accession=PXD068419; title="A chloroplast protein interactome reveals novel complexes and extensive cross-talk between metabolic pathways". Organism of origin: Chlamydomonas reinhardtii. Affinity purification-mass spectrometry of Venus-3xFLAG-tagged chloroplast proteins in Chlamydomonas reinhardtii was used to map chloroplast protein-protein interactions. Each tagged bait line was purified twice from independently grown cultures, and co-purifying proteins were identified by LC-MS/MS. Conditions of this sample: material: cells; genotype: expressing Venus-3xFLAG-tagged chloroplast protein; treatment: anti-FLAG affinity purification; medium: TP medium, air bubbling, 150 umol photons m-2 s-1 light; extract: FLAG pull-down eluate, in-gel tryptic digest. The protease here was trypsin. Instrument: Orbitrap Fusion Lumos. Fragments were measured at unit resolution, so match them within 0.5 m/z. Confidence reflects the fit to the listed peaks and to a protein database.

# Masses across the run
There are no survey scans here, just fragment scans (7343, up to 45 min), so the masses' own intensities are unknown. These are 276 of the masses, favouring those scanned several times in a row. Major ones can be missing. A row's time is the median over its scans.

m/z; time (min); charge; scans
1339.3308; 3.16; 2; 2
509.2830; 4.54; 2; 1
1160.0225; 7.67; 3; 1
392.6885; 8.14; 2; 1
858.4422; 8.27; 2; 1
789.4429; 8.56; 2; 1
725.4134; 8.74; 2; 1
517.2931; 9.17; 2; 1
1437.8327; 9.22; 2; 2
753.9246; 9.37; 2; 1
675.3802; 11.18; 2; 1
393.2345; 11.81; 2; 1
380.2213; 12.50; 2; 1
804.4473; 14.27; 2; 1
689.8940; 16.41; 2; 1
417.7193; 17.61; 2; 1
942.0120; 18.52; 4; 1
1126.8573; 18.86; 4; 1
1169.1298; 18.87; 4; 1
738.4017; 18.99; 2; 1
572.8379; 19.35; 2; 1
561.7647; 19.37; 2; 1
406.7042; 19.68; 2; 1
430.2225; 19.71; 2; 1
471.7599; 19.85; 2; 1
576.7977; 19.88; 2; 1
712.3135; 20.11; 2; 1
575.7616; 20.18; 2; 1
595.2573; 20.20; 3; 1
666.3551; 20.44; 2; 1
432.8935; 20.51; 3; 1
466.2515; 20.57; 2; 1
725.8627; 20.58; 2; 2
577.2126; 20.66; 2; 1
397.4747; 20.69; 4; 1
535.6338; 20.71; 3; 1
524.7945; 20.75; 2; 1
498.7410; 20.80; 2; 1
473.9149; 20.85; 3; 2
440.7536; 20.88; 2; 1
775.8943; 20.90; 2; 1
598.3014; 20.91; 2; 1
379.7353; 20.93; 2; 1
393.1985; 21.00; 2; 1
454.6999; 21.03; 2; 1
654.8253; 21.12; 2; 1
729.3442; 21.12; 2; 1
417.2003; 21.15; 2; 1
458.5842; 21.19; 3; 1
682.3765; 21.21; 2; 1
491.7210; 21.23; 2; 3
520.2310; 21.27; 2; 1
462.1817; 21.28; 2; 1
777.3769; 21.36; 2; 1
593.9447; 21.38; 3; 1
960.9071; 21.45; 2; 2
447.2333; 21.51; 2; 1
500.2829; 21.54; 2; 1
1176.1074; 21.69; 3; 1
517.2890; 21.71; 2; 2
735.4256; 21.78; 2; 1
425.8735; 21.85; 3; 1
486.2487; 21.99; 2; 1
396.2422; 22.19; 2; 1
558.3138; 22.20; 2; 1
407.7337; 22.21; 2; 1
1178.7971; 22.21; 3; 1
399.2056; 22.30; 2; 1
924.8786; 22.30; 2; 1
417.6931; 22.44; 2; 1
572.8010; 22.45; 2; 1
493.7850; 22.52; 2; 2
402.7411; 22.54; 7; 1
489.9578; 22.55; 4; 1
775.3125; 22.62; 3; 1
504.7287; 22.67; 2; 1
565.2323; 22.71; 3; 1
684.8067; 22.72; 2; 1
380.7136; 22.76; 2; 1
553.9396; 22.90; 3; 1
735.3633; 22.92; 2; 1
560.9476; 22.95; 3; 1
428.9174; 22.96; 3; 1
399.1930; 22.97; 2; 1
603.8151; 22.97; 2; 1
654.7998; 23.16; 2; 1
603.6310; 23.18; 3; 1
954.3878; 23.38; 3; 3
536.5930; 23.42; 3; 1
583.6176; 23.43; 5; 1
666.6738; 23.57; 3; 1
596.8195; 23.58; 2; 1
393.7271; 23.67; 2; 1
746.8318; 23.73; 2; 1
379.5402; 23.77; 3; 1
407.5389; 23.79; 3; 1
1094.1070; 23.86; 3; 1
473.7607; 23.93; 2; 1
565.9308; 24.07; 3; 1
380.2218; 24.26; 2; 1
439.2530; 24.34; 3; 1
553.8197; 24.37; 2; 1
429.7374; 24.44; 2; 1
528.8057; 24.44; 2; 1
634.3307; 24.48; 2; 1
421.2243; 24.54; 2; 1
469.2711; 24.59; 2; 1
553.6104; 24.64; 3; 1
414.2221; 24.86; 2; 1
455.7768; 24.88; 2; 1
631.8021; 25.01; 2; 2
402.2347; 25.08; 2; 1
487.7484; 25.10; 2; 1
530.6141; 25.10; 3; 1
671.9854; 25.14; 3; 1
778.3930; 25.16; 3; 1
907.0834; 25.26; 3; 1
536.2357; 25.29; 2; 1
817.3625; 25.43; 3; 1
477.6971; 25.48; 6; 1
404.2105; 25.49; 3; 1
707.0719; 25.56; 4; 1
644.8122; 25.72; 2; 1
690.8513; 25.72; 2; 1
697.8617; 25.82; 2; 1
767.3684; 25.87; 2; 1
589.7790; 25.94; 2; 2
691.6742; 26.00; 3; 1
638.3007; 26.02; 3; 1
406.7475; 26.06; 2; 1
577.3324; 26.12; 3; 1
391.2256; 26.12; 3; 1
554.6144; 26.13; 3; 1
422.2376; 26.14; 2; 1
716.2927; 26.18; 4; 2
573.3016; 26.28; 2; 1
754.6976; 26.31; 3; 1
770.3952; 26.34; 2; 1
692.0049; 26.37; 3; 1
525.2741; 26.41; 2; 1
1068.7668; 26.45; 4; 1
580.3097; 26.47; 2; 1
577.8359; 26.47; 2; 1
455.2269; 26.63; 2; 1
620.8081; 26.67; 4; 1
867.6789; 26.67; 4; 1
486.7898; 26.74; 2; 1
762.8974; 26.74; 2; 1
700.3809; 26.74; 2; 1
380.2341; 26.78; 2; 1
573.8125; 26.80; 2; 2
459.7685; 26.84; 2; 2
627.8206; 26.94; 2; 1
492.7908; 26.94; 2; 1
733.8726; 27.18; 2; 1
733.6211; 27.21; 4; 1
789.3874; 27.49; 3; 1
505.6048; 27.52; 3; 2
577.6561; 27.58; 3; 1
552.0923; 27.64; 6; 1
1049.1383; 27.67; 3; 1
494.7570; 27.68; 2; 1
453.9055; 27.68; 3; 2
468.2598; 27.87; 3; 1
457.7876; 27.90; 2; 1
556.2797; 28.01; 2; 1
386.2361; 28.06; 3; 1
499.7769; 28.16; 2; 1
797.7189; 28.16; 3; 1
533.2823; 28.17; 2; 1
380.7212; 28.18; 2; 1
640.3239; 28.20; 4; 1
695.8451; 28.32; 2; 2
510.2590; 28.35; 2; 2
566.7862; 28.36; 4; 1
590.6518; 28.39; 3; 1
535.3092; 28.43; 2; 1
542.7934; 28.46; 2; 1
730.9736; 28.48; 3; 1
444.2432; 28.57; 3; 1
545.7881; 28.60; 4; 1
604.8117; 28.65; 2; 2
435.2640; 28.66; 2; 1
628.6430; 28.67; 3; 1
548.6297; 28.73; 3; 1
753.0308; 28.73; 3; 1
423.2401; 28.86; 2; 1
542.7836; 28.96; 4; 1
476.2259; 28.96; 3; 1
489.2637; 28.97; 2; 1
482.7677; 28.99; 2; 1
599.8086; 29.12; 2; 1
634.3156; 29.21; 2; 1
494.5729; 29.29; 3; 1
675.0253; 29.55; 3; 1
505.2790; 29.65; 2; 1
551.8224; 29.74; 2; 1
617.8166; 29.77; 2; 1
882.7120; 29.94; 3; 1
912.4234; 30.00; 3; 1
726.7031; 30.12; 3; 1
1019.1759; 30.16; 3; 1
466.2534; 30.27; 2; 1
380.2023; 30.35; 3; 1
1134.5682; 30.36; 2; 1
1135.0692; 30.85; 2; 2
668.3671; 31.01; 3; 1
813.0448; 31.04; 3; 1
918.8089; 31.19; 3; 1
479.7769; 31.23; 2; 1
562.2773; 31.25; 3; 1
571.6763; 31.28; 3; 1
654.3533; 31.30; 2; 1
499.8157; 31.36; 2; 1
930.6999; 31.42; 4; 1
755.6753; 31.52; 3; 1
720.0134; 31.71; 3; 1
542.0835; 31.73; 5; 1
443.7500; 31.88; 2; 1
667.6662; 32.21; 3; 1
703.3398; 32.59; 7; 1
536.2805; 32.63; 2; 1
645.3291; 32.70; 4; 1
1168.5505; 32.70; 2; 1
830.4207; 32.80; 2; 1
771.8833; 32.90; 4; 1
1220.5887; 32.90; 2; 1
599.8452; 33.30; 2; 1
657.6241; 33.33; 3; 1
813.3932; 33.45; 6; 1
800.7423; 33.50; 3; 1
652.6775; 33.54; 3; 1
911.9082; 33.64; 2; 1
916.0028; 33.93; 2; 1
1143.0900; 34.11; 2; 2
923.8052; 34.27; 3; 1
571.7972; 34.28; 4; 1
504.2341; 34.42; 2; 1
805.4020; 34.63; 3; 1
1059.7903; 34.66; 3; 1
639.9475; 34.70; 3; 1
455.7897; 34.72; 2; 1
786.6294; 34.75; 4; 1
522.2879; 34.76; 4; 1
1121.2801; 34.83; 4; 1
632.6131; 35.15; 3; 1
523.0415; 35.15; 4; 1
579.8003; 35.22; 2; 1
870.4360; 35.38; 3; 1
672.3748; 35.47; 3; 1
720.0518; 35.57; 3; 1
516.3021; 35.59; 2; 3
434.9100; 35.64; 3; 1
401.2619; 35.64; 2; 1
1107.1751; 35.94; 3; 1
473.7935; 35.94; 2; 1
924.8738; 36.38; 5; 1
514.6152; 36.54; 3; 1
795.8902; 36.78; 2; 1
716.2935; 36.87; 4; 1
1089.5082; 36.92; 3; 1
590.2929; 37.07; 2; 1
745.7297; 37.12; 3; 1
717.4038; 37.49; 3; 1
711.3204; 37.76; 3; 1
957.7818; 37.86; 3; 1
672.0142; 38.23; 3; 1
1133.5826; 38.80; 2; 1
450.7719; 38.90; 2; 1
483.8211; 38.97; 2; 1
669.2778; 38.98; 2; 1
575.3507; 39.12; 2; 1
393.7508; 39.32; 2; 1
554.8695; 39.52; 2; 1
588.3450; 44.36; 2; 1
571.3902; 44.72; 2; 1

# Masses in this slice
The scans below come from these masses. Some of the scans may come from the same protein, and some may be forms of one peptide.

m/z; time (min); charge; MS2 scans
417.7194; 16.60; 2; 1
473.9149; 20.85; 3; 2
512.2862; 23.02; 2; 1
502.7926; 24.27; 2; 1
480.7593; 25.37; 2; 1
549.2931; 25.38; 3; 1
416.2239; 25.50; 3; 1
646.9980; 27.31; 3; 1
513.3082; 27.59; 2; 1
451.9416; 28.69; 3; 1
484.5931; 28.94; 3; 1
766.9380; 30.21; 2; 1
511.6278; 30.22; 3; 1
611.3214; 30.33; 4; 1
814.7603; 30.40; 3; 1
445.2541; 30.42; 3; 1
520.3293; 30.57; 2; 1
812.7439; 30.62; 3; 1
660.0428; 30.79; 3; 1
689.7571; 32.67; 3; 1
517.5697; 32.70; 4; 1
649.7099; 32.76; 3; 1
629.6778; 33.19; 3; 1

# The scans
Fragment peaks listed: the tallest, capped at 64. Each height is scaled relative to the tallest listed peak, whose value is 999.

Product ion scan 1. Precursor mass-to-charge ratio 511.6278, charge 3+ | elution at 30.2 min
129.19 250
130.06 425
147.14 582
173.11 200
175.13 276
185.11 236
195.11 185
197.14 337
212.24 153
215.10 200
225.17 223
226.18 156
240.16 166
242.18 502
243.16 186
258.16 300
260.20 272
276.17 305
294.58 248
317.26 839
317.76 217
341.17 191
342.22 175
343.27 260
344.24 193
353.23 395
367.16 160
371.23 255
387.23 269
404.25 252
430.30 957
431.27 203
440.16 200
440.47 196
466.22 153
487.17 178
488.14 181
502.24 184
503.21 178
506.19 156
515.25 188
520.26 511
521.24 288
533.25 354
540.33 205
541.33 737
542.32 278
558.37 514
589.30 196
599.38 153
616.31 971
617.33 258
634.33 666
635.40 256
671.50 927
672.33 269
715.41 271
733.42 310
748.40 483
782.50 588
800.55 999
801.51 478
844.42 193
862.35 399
Peak annotations: {"y1": 147.14, "y2": 260.20, "y3": 317.26, "y4": 430.30, "y5": 558.37, "y6": 671.50, "y7": 800.55, "b2": 276.17, "b3": 404.25, "b4": 533.25, "b5": 634.33, "b5(2+)": 317.76, "b6": 733.42, "b6(2+)": 367.16, "b7": 862.35, "y2-H2O": 242.18, "y5-H2O": 540.33, "b3-NH3": 387.23, "b4-H2O": 515.25, "b5-H2O": 616.31, "b6-H2O": 715.41, "b7-H2O": 844.42, "y4 iso1": 431.27, "b5 iso1": 635.40, "y6 iso1": 672.33, "y7 iso1": 801.51}
Candidates: {"KFQETVELQIGLK": "99%"}
Protein: Ribosomal protein (CHLRE_02g101350v5, A8I4T2)

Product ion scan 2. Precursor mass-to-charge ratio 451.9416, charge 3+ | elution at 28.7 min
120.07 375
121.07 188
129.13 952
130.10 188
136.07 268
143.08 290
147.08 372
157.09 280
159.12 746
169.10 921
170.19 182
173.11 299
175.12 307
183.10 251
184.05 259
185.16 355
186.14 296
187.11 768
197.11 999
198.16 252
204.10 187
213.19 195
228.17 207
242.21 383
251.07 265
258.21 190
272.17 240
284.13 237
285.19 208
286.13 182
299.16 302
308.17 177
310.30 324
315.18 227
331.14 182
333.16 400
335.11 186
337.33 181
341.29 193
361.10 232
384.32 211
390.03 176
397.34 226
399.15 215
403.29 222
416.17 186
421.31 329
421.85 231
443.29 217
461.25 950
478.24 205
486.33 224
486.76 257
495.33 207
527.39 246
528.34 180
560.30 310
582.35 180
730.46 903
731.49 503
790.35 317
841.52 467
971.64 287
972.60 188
Peak annotations: {"y1": 147.08, "y2": 204.10, "y3": 333.16, "y4": 461.25, "y5": 560.30, "y6(2+)": 337.33, "y7": 730.46, "y9": 971.64, "y9(2+)": 486.76, "b2": 187.11, "b3": 284.13, "b7(2+)": 341.29, "y1-H2O": 129.13, "y3-H2O": 315.18, "y4-H2O": 443.29, "b2-H2O": 169.10, "b5-H2O": 478.24, "a2": 159.12, "y7 iso1": 731.49, "y9 iso1": 972.60}
Candidates: {"VSPVLQGLVKEGK": "99%"}
Protein: Carbonic anhydrase (beta-CA2, Q39590)

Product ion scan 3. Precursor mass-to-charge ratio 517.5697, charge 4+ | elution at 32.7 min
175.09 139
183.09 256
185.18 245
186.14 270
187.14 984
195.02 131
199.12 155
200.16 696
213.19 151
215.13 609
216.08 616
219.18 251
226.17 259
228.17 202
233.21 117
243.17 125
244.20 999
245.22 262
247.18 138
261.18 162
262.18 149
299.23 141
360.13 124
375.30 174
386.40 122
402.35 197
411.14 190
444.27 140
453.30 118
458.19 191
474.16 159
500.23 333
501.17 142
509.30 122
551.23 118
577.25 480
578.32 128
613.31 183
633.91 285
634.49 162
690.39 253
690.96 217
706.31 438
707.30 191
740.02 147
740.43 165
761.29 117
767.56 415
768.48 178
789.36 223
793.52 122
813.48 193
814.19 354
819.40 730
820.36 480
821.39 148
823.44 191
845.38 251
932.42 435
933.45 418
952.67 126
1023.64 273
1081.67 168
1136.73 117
Peak annotations: {"y2": 244.20, "y4": 444.27, "y7": 767.56, "y9": 952.67, "y10": 1081.67, "y12(2+)": 633.91, "y14(2+)": 740.43, "y15(2+)": 813.48, "b2": 215.13, "y2-H2O": 226.17, "a2": 187.14, "y13(2+) or b13-H2O(2+)": 690.39, "y7 iso1": 768.48}
Candidates: {"LTNIFVIGKEGKPLISLPK": "99%"}
Protein: 40S ribosomal protein S4 (CHLRE_06g308250v5, A8IMP6)

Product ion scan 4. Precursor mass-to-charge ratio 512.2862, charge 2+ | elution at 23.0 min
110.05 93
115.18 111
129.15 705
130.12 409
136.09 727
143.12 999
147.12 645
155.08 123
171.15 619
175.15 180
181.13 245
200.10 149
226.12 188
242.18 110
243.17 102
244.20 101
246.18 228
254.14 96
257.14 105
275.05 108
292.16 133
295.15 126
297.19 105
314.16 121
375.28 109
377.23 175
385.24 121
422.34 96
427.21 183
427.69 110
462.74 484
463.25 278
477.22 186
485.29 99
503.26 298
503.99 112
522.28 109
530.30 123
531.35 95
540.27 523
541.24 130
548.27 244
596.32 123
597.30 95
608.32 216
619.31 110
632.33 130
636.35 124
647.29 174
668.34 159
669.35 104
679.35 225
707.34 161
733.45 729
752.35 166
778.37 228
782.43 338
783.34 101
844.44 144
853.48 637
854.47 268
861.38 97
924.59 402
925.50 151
Peak annotations: {"y1": 147.12, "y2": 246.18, "y3": 377.23, "y4": 540.27, "y5": 668.34, "y6": 782.43, "y7": 853.48, "y7(2+)": 427.21, "y8": 924.59, "y8(2+)": 462.74, "b2": 171.15, "b3": 242.18, "b6": 647.29, "b7": 778.37, "y1-H2O": 129.15, "a2": 143.12, "prec-H2O(2+)": 503.26, "imm. Y": 136.09, "y4 iso1": 541.24, "y6 iso1": 783.34, "y7 iso1": 854.47, "y8 iso1": 925.50}
Candidates: {"VAANKYMVK": "99%"}
Protein: Uncharacterized protein (CHLRE_09g388200v5, A8IZK3)

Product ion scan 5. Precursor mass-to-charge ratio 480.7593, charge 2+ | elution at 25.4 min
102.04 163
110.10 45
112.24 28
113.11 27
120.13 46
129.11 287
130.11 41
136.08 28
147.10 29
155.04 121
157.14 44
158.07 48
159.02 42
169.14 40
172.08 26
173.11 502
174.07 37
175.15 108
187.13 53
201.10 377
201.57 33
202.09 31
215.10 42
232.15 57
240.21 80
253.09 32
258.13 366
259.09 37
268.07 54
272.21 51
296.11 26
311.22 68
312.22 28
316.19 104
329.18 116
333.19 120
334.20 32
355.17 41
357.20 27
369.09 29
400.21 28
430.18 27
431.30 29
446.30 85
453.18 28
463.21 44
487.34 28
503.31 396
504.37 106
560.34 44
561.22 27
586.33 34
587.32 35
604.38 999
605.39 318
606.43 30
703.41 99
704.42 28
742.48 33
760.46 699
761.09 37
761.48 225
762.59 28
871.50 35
Peak annotations: {"y1": 175.15, "y2": 232.15, "y3": 333.19, "y4": 446.30, "y5": 503.31, "y6": 604.38, "y7": 703.41, "y8": 760.46, "b2": 201.10, "b3": 258.13, "b4": 357.20, "y1-H2O": 157.14, "y1-NH3": 158.07, "y2-NH3": 215.10, "y3-NH3": 316.19, "y6-H2O": 586.33, "y6-NH3": 587.32, "y8-H2O": 742.48, "y9-H2O": 871.50, "b3-H2O": 240.21, "a2": 173.11, "a4": 329.18, "y5 iso1": 504.37, "y6 iso1": 605.39, "y7 iso1": 704.42}
Candidates: {"AEGVTGLTGR": "99%"}
Protein: G8 domain-containing protein (CHLRE_06g279700v5, A0A2K3DPJ3)

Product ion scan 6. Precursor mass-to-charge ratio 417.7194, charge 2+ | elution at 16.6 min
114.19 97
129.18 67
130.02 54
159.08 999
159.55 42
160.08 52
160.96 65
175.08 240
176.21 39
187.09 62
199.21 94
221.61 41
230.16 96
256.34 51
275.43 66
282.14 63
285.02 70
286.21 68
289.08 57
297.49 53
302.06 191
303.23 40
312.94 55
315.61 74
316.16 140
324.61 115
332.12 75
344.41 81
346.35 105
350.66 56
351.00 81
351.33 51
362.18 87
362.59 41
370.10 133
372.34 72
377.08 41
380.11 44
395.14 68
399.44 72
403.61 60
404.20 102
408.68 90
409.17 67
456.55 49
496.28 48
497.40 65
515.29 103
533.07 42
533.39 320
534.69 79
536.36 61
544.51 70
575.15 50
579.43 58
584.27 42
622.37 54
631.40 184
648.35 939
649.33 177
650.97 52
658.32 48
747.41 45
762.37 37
Peak annotations: {"y1": 175.08, "y2": 303.23, "y3": 404.20, "y4": 533.39, "y5": 648.35, "y5(2+)": 324.61, "y6": 747.41, "b2": 187.09, "b3": 302.06, "y4-H2O": 515.29, "a2": 159.08, "prec-H2O(2+)": 408.68, "y5 iso1": 649.33}
Candidates: {"SVDETKR": "99%"}
Protein: Peroxiredoxin (thioredoxin peroxidase, Q9FE86)

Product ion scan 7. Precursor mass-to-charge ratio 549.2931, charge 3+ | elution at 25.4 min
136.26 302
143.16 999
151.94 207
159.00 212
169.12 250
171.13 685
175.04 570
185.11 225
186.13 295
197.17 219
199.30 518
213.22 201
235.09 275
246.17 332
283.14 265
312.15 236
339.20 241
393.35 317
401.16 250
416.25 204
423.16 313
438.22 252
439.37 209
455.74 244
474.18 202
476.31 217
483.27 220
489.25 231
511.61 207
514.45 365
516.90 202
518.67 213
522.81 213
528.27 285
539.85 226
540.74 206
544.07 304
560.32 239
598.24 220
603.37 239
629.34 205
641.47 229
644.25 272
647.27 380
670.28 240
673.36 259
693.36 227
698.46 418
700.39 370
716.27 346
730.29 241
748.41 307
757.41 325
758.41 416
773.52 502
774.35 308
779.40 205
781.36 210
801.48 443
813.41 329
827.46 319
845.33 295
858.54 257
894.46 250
Peak annotations: {"y1": 175.04, "y2": 246.17, "y4": 489.25, "y5": 560.32, "y6": 647.27, "y7": 748.41, "y8": 845.33, "y8(2+)": 423.16, "y9(2+)": 474.18, "b2": 171.13, "b6": 700.39, "b7": 801.48, "b7(2+)": 401.16, "b10(2+)": 544.07, "y6-H2O": 629.34, "a2": 143.16, "imm. Y": 136.26}
Candidates: {"AVIRPYTPTSANEAR": "99%"}
Protein: FAD-binding FR-type domain-containing protein (CHLRE_11g481126v5, A0A2K3D8R9)

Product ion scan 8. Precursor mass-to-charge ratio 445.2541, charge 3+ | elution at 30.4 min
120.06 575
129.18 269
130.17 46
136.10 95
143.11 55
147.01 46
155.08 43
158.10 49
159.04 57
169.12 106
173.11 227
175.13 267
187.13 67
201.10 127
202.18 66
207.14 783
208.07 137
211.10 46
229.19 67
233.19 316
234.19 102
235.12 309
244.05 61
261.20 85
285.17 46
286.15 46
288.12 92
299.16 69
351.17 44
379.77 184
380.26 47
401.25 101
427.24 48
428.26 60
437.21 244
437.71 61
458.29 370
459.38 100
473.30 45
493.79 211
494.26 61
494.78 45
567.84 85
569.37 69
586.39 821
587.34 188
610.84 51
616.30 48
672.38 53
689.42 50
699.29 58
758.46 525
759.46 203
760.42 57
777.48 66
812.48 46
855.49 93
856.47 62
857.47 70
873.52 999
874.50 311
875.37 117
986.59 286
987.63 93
Peak annotations: {"y1": 175.13, "y2": 288.12, "y3": 401.25, "y4": 458.29, "y5": 586.39, "y6(2+)": 351.17, "y7": 758.46, "y7(2+)": 379.77, "y8": 873.52, "y8(2+)": 437.21, "y9": 986.59, "y9(2+)": 493.79, "y11(2+)": 610.84, "b2": 201.10, "y1-NH3": 158.10, "y5-NH3": 569.37, "y8-H2O": 855.49, "y8-H2O(2+)": 428.26, "a2": 173.11, "imm. F": 120.06, "y4 iso1": 459.38, "y5 iso1": 587.34, "y7 iso1": 759.46, "y8 iso1": 874.50, "y9 iso1": 987.63}
Candidates: {"ISFIDGDKGILR": "99%"}
Protein: Citrate synthase (CHLRE_03g149100v5, A0A2K3DVJ7)

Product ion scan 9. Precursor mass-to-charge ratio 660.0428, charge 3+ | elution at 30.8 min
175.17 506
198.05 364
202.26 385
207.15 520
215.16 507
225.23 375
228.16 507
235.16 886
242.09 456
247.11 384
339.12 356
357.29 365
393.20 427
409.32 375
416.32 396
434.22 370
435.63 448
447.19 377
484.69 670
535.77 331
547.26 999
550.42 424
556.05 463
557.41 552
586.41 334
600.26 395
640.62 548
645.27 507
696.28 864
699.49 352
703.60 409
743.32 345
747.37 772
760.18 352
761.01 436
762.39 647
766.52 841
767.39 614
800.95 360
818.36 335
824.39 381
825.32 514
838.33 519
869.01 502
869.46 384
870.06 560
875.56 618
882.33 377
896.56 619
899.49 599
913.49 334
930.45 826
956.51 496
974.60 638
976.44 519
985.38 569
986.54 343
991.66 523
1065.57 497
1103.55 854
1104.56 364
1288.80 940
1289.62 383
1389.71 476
Peak annotations: {"y1": 175.17, "y3": 434.22, "y4": 547.26, "y8": 974.60, "y11": 1288.80, "y11(2+)": 645.27, "y12": 1389.71, "y15(2+)": 869.01, "b2": 242.09, "b15(2+)": 838.33, "y6 or b7": 747.37, "y7 or b8": 875.56, "y9 or b10": 1103.55, "y11 iso1": 1289.62}
Candidates: {"LKYALTGKEVQSILMQR": "99%"}
Protein: 40S ribosomal protein S4 (CHLRE_06g308250v5, A8IMP6)

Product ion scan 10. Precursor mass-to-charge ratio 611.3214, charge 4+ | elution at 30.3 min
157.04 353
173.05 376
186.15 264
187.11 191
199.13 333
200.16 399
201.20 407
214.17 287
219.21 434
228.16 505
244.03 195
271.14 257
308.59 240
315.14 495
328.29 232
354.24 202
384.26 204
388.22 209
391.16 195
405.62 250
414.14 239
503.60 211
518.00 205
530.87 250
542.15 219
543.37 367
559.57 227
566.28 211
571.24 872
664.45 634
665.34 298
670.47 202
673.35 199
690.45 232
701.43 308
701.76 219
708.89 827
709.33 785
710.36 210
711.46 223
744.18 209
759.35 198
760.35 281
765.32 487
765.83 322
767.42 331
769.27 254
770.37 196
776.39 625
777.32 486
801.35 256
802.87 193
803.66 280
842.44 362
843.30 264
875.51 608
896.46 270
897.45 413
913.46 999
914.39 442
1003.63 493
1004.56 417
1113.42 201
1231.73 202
Peak annotations: {"y3": 388.22, "y6": 776.39, "y7": 875.51, "y8": 1003.63, "y11(2+)": 673.35, "y12(2+)": 708.89, "y13(2+)": 765.32, "y14(2+)": 801.35, "b2": 200.16, "b3": 328.29, "b6": 571.24, "b7": 670.47, "b9": 842.44, "b10": 913.46, "y6-NH3": 759.35, "b8-H2O": 767.42, "b10-NH3": 896.46, "b15-H2O(2+)": 711.46, "b10 iso1": 914.39}
Candidates: {"KAQAGDVDGAIAENVKVQMEQLK": "99%"}
Protein: Carbonic anhydrase (beta-CA2, Q39590)

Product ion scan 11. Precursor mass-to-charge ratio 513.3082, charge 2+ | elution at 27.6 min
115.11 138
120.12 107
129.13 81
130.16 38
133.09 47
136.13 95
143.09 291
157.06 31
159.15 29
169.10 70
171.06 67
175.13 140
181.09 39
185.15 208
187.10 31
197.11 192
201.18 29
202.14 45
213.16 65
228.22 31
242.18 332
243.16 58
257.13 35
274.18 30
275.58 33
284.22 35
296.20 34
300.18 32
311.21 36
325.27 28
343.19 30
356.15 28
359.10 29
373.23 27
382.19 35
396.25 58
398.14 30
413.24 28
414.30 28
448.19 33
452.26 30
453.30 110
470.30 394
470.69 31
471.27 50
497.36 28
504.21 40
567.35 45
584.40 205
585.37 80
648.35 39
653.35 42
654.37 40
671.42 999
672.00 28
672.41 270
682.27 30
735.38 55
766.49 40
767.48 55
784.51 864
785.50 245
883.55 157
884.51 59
Peak annotations: {"y1": 175.13, "y2": 274.18, "y3": 373.23, "y4": 470.30, "y5": 584.40, "y6": 671.42, "y7": 784.51, "y8": 883.55, "b2": 143.09, "b3": 242.18, "y4-NH3": 453.30, "y5-NH3": 567.35, "y7-H2O": 766.49, "y7-NH3": 767.48, "b8-NH3": 735.38, "a2": 115.11, "a5": 414.30, "y5 iso1": 585.37, "y7 iso1": 785.50, "y8 iso1": 884.51}
Candidates: {"AAVLSNPVVR": "99%"}
Protein: G8 domain-containing protein (CHLRE_06g279700v5, A0A2K3DPJ3)

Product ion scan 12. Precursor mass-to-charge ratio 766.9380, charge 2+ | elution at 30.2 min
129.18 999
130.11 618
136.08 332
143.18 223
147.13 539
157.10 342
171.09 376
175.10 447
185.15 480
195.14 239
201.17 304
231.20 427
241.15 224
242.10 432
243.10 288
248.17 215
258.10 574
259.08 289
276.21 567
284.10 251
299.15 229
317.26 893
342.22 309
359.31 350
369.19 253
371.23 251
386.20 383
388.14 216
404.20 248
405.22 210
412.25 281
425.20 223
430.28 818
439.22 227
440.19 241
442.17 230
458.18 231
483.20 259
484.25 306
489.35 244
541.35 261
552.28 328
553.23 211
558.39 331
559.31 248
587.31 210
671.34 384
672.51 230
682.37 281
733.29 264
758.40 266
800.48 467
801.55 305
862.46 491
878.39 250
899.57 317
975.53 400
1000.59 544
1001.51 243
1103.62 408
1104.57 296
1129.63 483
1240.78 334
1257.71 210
Same neutral mass as scan 1, in a different charge state and at about the same time. The peaks in common include scan 1's b6, b7, y1, y3, y4, y5, y6 and y7.
Peak annotations: {"y1": 147.13, "y3": 317.26, "y4": 430.28, "y5": 558.39, "y6": 671.34, "y7": 800.48, "y8": 899.57, "y9": 1000.59, "y10": 1129.63, "y11": 1257.71, "b2": 276.21, "b3": 404.20, "b6": 733.29, "b7": 862.46, "b8": 975.53, "b9": 1103.62, "b9(2+)": 552.28, "y1-H2O": 129.18, "y3-H2O": 299.15, "y4-H2O": 412.25, "y5-NH3": 541.35, "b2-H2O": 258.10, "b3-H2O": 386.20, "a2": 248.17, "y7 iso1": 801.55, "y9 iso1": 1001.51, "b9 iso1": 1104.57}
Candidates: {"KFQETVELQIGLK": "99%"}
Protein: Ribosomal protein (CHLRE_02g101350v5, A8I4T2)

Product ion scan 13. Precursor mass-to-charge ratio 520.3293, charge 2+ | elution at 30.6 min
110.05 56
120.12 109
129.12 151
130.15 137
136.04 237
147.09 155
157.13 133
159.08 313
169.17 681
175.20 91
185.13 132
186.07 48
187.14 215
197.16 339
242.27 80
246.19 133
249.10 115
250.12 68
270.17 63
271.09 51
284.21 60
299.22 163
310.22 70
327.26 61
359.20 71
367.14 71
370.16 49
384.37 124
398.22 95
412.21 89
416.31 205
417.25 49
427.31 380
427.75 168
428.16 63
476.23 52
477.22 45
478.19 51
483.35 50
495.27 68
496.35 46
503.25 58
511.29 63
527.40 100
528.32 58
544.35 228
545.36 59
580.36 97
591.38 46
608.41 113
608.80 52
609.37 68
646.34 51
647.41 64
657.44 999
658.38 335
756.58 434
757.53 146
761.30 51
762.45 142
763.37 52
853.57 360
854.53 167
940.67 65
Relative to scan 2, this peptide measures about 314.16 Da lighter. Recurring here: that scan's b2, b3 and y1. Shifted by that mass: that scan's y5 to 246.19 (y2 here), y7 to 416.31 (y4 here), y9 to 657.44 (y6 here).
Peak annotations: {"y1": 147.09, "y2": 246.19, "y3": 359.20, "y4": 416.31, "y5": 544.35, "y6": 657.44, "y7": 756.58, "y8": 853.57, "y8(2+)": 427.31, "y9": 940.67, "b2": 187.14, "b3": 284.21, "b5": 496.35, "y1-H2O": 129.12, "y4-H2O": 398.22, "y5-NH3": 527.40, "b2-H2O": 169.17, "a2": 159.08, "prec-H2O(2+)": 511.29, "y4 iso1": 417.25, "y5 iso1": 545.36, "y6 iso1": 658.38, "y7 iso1": 757.53, "y8 iso1": 854.53}
Candidates: {"VSPVLQGLVK": "99%"}
Protein: Carbonic anhydrase (beta-CA2, Q39590)

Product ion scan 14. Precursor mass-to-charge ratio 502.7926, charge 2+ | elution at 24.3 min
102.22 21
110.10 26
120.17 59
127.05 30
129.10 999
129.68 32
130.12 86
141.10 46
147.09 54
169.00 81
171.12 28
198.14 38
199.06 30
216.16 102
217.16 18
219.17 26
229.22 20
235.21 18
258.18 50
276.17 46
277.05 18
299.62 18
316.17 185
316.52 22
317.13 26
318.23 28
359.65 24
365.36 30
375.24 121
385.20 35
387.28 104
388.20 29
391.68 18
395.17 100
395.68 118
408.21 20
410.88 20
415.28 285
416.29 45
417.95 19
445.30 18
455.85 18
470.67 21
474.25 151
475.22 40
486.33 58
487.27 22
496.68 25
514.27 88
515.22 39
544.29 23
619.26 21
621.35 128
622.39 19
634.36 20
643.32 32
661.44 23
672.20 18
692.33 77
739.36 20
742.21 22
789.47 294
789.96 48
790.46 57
Peak annotations: {"y1": 147.09, "y2": 276.17, "y3": 375.24, "y4": 474.25, "y5": 621.35, "y6": 692.33, "y7": 789.47, "y7(2+)": 395.68, "b2": 216.16, "b6(2+)": 316.17, "y1-H2O": 129.10, "y2-H2O": 258.18, "b2-H2O": 198.14, "b5-NH3": 514.27, "imm. F": 120.17, "y4 iso1": 475.22, "b5-NH3 iso1": 515.22, "y5 iso1": 622.39}
Candidates: {"SKPAFVVEK": "99%"}
Protein: Chloroplast nucleosome assembly protein-like (cnapl, A2BCY1)

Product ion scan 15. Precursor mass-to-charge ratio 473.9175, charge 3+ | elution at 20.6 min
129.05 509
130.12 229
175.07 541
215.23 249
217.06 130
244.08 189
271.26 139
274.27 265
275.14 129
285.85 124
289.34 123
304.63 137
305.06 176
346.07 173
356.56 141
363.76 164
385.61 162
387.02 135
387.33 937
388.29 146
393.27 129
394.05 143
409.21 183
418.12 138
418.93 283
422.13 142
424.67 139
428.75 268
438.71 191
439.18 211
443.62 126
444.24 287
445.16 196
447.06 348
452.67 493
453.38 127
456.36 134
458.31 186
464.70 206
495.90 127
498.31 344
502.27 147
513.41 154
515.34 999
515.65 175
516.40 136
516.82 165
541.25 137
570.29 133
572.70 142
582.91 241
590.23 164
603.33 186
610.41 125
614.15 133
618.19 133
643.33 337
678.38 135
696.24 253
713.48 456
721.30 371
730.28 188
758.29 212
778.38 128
Peak annotations: {"y1": 175.07, "y2": 274.27, "y3": 387.33, "y4": 515.34, "y5": 643.33, "b7(2+)": 453.38, "y3 iso1": 388.29}
Candidates: {"TREM(ox)QDKQIVR": "75%"}
Protein: Citrate synthase (CHLRE_03g149100v5, A0A2K3DVJ7), if the peptide is right

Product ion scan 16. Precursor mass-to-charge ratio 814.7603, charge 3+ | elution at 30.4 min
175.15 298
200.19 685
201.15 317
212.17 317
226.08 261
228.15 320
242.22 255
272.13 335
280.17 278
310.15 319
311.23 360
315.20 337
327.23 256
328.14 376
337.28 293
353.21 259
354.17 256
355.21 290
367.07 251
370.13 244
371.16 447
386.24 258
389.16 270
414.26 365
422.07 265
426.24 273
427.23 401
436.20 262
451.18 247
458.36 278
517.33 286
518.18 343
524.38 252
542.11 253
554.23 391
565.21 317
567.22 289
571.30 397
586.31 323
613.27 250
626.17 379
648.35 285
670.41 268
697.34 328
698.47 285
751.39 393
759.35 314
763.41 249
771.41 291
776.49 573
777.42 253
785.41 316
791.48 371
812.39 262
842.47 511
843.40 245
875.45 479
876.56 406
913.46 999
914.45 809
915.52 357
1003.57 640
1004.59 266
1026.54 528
The same neutral mass as scan 10, at another charge and at about the same time. Shared peaks include that scan's b3, b6, b7, b9, b10, y6, y7 and y8.
Peak annotations: {"y4": 517.33, "y5": 648.35, "y6": 776.49, "y7": 875.45, "y8": 1003.57, "b2": 200.19, "b3": 328.14, "b6": 571.30, "b7": 670.41, "b8": 785.41, "b9": 842.47, "b10": 913.46, "b11": 1026.54, "y2-H2O": 242.22, "b3-NH3": 311.23, "y6 iso1": 777.42, "b9 iso1": 843.40, "y8 iso1": 1004.59}
Candidates: {"KAQAGDVDGAIAENVKVQMEQLK": "99%"}
Protein: Carbonic anhydrase (beta-CA2, Q39590)

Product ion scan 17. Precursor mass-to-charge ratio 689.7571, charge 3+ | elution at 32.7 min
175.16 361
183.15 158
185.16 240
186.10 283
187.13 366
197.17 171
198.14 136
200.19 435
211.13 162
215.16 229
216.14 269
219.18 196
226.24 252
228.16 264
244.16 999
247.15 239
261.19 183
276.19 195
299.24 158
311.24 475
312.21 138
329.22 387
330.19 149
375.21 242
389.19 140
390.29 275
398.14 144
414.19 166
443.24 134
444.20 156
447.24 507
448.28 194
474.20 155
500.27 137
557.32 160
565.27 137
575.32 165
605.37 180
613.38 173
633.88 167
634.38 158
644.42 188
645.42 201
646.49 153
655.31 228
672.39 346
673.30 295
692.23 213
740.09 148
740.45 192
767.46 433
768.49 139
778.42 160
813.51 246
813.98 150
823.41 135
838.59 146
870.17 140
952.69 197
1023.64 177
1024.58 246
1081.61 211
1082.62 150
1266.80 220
Same neutral mass as scan 3, at another charge and at about the same time. The peaks in common include scan 3's b2, y2, y4, y7, y10, y12(2+), y14(2+) and y15(2+).
Peak annotations: {"y2": 244.16, "y4": 444.20, "y5": 557.32, "y7": 767.46, "y10": 1081.61, "y11(2+)": 605.37, "y12": 1266.80, "y12(2+)": 633.88, "y14(2+)": 740.45, "y15(2+)": 813.51, "y16(2+)": 870.17, "b2": 215.16, "b3": 329.22, "b2-H2O": 197.17, "b3-H2O": 311.24, "a2": 187.13, "y7 iso1": 768.49, "y10 iso1": 1082.62}
Candidates: {"LTNIFVIGKEGKPLISLPK": "99%"}
Protein: 40S ribosomal protein S4 (CHLRE_06g308250v5, A8IMP6)

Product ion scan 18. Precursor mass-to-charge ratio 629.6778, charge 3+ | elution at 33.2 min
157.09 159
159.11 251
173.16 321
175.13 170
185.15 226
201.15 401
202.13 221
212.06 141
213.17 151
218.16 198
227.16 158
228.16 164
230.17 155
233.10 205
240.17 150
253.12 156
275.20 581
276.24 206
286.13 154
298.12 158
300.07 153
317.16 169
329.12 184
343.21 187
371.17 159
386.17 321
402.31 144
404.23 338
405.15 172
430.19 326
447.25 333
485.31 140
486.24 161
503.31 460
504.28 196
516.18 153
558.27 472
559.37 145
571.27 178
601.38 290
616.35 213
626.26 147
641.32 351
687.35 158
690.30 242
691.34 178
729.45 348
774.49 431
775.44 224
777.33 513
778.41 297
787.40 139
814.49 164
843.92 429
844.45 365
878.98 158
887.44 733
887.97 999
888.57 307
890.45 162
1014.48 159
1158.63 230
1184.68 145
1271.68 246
Peak annotations: {"y2": 218.16, "y3": 275.20, "y4": 404.23, "y5": 503.31, "y6": 616.35, "y7": 687.35, "y8": 774.49, "y14(2+)": 729.45, "y15(2+)": 787.40, "y16(2+)": 843.92, "y17(2+)": 887.44, "b2": 201.15, "b4": 430.19, "b9": 1014.48, "b12": 1271.68, "y5-H2O": 485.31, "y5-NH3": 486.24, "b3-NH3": 298.12, "a2": 173.16, "y5 iso1": 504.28, "y8 iso1": 775.44}
Candidates: {"ISNDVLRESVSALVEGAK": "99%"}
Protein: Ribosomal protein (CHLRE_02g101350v5, A8I4T2)

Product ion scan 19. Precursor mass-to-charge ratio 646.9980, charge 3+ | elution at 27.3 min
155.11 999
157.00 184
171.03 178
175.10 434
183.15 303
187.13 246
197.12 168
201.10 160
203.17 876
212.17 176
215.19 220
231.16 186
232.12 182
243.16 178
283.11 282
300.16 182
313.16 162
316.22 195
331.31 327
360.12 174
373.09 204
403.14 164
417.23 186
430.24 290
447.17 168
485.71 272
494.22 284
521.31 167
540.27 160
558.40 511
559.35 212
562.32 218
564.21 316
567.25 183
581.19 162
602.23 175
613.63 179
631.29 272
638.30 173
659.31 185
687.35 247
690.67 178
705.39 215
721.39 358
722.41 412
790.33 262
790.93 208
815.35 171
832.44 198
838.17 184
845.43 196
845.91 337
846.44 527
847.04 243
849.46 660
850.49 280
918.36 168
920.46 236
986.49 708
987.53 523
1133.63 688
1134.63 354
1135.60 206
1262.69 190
Peak annotations: {"y1": 175.10, "y2": 232.12, "y3": 331.31, "y4": 430.24, "y5": 558.40, "y6": 721.39, "y7": 849.46, "y8": 986.49, "y8(2+)": 494.22, "y9": 1133.63, "y9(2+)": 567.25, "y10(2+)": 631.29, "y13(2+)": 790.33, "y15(2+)": 920.46, "b2": 231.16, "b7(2+)": 403.14, "y3-H2O": 313.16, "y7-NH3": 832.44, "b6-H2O": 659.31, "a2": 203.17, "y5 iso1": 559.35, "y7 iso1": 850.49, "y8 iso1": 987.53, "y9 iso1": 1134.63}
Candidates: {"VMQGNFKFHQYQVVGR selected as M+1": "98%"}
Protein: 60S ribosomal protein L18a (CHLRE_01g047750v5, A8HN50)

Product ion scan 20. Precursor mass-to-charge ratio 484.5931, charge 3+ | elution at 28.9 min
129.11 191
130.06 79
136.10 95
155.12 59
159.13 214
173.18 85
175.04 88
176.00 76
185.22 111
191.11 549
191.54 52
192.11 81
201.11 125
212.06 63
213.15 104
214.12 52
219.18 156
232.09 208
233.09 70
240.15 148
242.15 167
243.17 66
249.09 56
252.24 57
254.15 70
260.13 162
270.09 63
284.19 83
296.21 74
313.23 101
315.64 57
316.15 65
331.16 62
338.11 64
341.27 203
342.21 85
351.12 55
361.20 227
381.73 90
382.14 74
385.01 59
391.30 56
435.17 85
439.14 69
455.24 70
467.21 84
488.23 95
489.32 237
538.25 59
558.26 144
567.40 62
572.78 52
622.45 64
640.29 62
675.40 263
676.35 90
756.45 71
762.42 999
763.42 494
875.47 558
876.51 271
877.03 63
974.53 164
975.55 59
Peak annotations: {"y1": 175.04, "y2": 232.09, "y3": 361.20, "y4": 489.32, "y5": 675.40, "y6": 762.42, "y6(2+)": 381.73, "y7": 875.47, "y8": 974.53, "y8(2+)": 488.23, "y9(2+)": 538.25, "b2": 219.18, "b2-H2O": 201.11, "a2": 191.11, "imm. W": 159.13, "y5 iso1": 676.35, "y6 iso1": 763.42, "y7 iso1": 876.51, "y8 iso1": 975.55}
Candidates: {"AFTGTVISWKEGR": "99%"}
Protein: Chloroplast nucleosome assembly protein-like (cnapl, A2BCY1)

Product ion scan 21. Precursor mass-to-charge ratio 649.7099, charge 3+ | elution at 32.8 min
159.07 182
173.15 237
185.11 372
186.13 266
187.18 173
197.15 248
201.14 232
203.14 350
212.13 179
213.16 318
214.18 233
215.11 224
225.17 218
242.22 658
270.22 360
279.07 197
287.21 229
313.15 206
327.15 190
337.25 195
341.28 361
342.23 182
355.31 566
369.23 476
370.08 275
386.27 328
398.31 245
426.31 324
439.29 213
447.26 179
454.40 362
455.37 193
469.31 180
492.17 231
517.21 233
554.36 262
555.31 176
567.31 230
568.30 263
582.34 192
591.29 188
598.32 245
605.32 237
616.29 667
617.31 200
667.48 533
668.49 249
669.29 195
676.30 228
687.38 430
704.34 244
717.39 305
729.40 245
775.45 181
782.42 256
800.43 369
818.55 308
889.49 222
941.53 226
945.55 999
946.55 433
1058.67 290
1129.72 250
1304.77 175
Peak annotations: {"y2": 203.14, "y7": 717.39, "y8": 818.55, "y9": 889.49, "b2": 242.22, "b3": 355.31, "b4": 454.40, "b6": 568.30, "b7": 667.48, "b9": 945.55, "b10": 1058.67, "b11": 1129.72, "b12(2+)": 616.29, "y2-H2O": 185.11, "b2-NH3": 225.17, "b3-H2O": 337.25, "b7 iso1": 668.49, "b9 iso1": 946.55}
Candidates: {"LKIVGGVYDLATGKVTEIA": "99%"}
Protein: Carbonic anhydrase (beta-CA2, Q39590)

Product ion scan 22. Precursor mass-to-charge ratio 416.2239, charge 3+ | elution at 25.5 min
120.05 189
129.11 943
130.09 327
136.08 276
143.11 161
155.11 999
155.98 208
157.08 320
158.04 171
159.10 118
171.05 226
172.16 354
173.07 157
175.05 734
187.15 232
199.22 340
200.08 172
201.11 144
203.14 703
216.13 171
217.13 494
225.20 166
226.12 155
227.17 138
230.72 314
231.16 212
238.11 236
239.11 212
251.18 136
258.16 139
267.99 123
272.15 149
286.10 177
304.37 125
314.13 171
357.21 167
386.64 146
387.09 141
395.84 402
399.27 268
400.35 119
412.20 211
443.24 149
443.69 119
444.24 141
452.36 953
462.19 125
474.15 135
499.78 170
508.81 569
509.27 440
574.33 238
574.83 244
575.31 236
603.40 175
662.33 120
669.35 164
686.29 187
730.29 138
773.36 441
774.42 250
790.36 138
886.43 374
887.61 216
Peak annotations: {"y1": 175.05, "y6": 790.36, "y6(2+)": 395.84, "y7(2+)": 452.36, "y8(2+)": 508.81, "y9(2+)": 574.33, "y3(2+) or b2": 230.72}
Candidates: {"VMILSQDRER": "99%"}
Protein: Ribosomal protein S1 homologue (S1, Q70DX8)

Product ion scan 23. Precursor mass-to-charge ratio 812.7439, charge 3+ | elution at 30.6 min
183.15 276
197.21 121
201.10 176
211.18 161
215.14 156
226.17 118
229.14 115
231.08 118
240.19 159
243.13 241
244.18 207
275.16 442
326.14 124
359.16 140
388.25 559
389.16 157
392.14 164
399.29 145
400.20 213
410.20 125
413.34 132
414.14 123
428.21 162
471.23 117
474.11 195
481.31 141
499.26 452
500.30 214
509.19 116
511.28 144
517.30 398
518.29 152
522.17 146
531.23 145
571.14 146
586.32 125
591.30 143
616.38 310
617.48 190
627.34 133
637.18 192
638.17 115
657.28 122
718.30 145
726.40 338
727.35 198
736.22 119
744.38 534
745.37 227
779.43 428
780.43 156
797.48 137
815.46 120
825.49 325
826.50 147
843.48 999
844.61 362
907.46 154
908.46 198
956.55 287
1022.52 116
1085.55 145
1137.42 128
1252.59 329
Peak annotations: {"y3": 275.16, "y4": 388.25, "y5": 517.30, "y6": 616.38, "y7": 779.43, "y9": 907.46, "y10": 1022.52, "y11": 1137.42, "y12": 1252.59, "y15(2+)": 797.48, "b4": 400.20, "b5": 499.26, "b6": 586.32, "b8": 744.38, "b9": 843.48, "b10": 956.55, "b11": 1085.55, "b5-H2O": 481.31, "b8-H2O": 726.40, "b9-H2O": 825.49, "a9": 815.46, "y2-NH3 or b4(2+)": 201.10, "y4 iso1": 389.16, "y5 iso1": 518.29, "b8 iso1": 745.37, "y7 iso1": 780.43, "b9-H2O iso1": 826.50, "b9 iso1": 844.61}
Candidates: {"VGDKVSGTVIEVDDDGAYVEIGAK": "99%"}
Protein: Ribosomal protein S1 homologue (S1, Q70DX8)

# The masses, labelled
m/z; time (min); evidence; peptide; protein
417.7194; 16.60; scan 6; SVDETKR; thioredoxin peroxidase
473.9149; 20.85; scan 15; TREM(ox)QDKQIVR (uncertain); Citrate synthase (A0A2K3DVJ7), if the peptide is right
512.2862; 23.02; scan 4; VAANKYMVK; Uncharacterized protein (A8IZK3)
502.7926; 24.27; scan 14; SKPAFVVEK; cnapl
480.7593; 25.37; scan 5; AEGVTGLTGR; G8 domain-containing protein (A0A2K3DPJ3)
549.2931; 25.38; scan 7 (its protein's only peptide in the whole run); AVIRPYTPTSANEAR; FAD-binding FR-type domain-containing protein (A0A2K3D8R9) (rests on one peptide)
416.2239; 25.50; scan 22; VMILSQDRER; Ribosomal protein S1 homologue (Q70DX8)
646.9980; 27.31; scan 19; VMQGNFKFHQYQVVGR selected as M+1; 60S ribosomal protein L18a (A8HN50)
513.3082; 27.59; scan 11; AAVLSNPVVR; G8 domain-containing protein (A0A2K3DPJ3)
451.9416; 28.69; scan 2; VSPVLQGLVKEGK; beta-CA2
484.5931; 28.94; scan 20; AFTGTVISWKEGR; cnapl
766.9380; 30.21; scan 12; KFQETVELQIGLK; Ribosomal protein (A8I4T2)
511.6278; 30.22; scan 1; KFQETVELQIGLK; Ribosomal protein (A8I4T2)
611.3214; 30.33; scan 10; KAQAGDVDGAIAENVKVQMEQLK; beta-CA2
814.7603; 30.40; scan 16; KAQAGDVDGAIAENVKVQMEQLK; beta-CA2
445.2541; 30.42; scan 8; ISFIDGDKGILR; Citrate synthase (A0A2K3DVJ7)
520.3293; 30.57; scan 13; VSPVLQGLVK; beta-CA2
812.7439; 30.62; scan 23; VGDKVSGTVIEVDDDGAYVEIGAK; Ribosomal protein S1 homologue (Q70DX8)
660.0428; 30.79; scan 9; LKYALTGKEVQSILMQR; 40S ribosomal protein S4 (A8IMP6)
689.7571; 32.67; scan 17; LTNIFVIGKEGKPLISLPK; 40S ribosomal protein S4 (A8IMP6)
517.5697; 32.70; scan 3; LTNIFVIGKEGKPLISLPK; 40S ribosomal protein S4 (A8IMP6)
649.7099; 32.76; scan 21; LKIVGGVYDLATGKVTEIA; beta-CA2
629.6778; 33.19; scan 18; ISNDVLRESVSALVEGAK; Ribosomal protein (A8I4T2)

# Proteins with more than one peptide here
- Scans 1, 12 and 18: 2 peptides of Ribosomal protein (CHLRE_02g101350v5, A8I4T2). These scans cover residues 4-21 and 26-38 of its 214 residues.
- Scans 2, 10, 13, 16 and 21: 4 peptides of Carbonic anhydrase (beta-CA2, Q39590). These scans cover residues 213-267 of its 267 residues.
- Scans 3, 9 and 17: 2 peptides of 40S ribosomal protein S4 (CHLRE_06g308250v5, A8IMP6). These scans cover residues 52-68 and 222-240 of its 261 residues.
- Scans 5 and 11: 2 peptides of G8 domain-containing protein (CHLRE_06g279700v5, A0A2K3DPJ3). These scans cover residues 565-574 and 709-718 of its 3831 residues.
- Scans 14 and 20: 2 peptides of Chloroplast nucleosome assembly protein-like (cnapl, A2BCY1). These scans cover residues 232-244 and 263-271 of its 350 residues.
- Scans 22 and 23: 2 peptides of Ribosomal protein S1 homologue (S1, Q70DX8). These scans cover residues 140-163 and 362-371 of its 436 residues.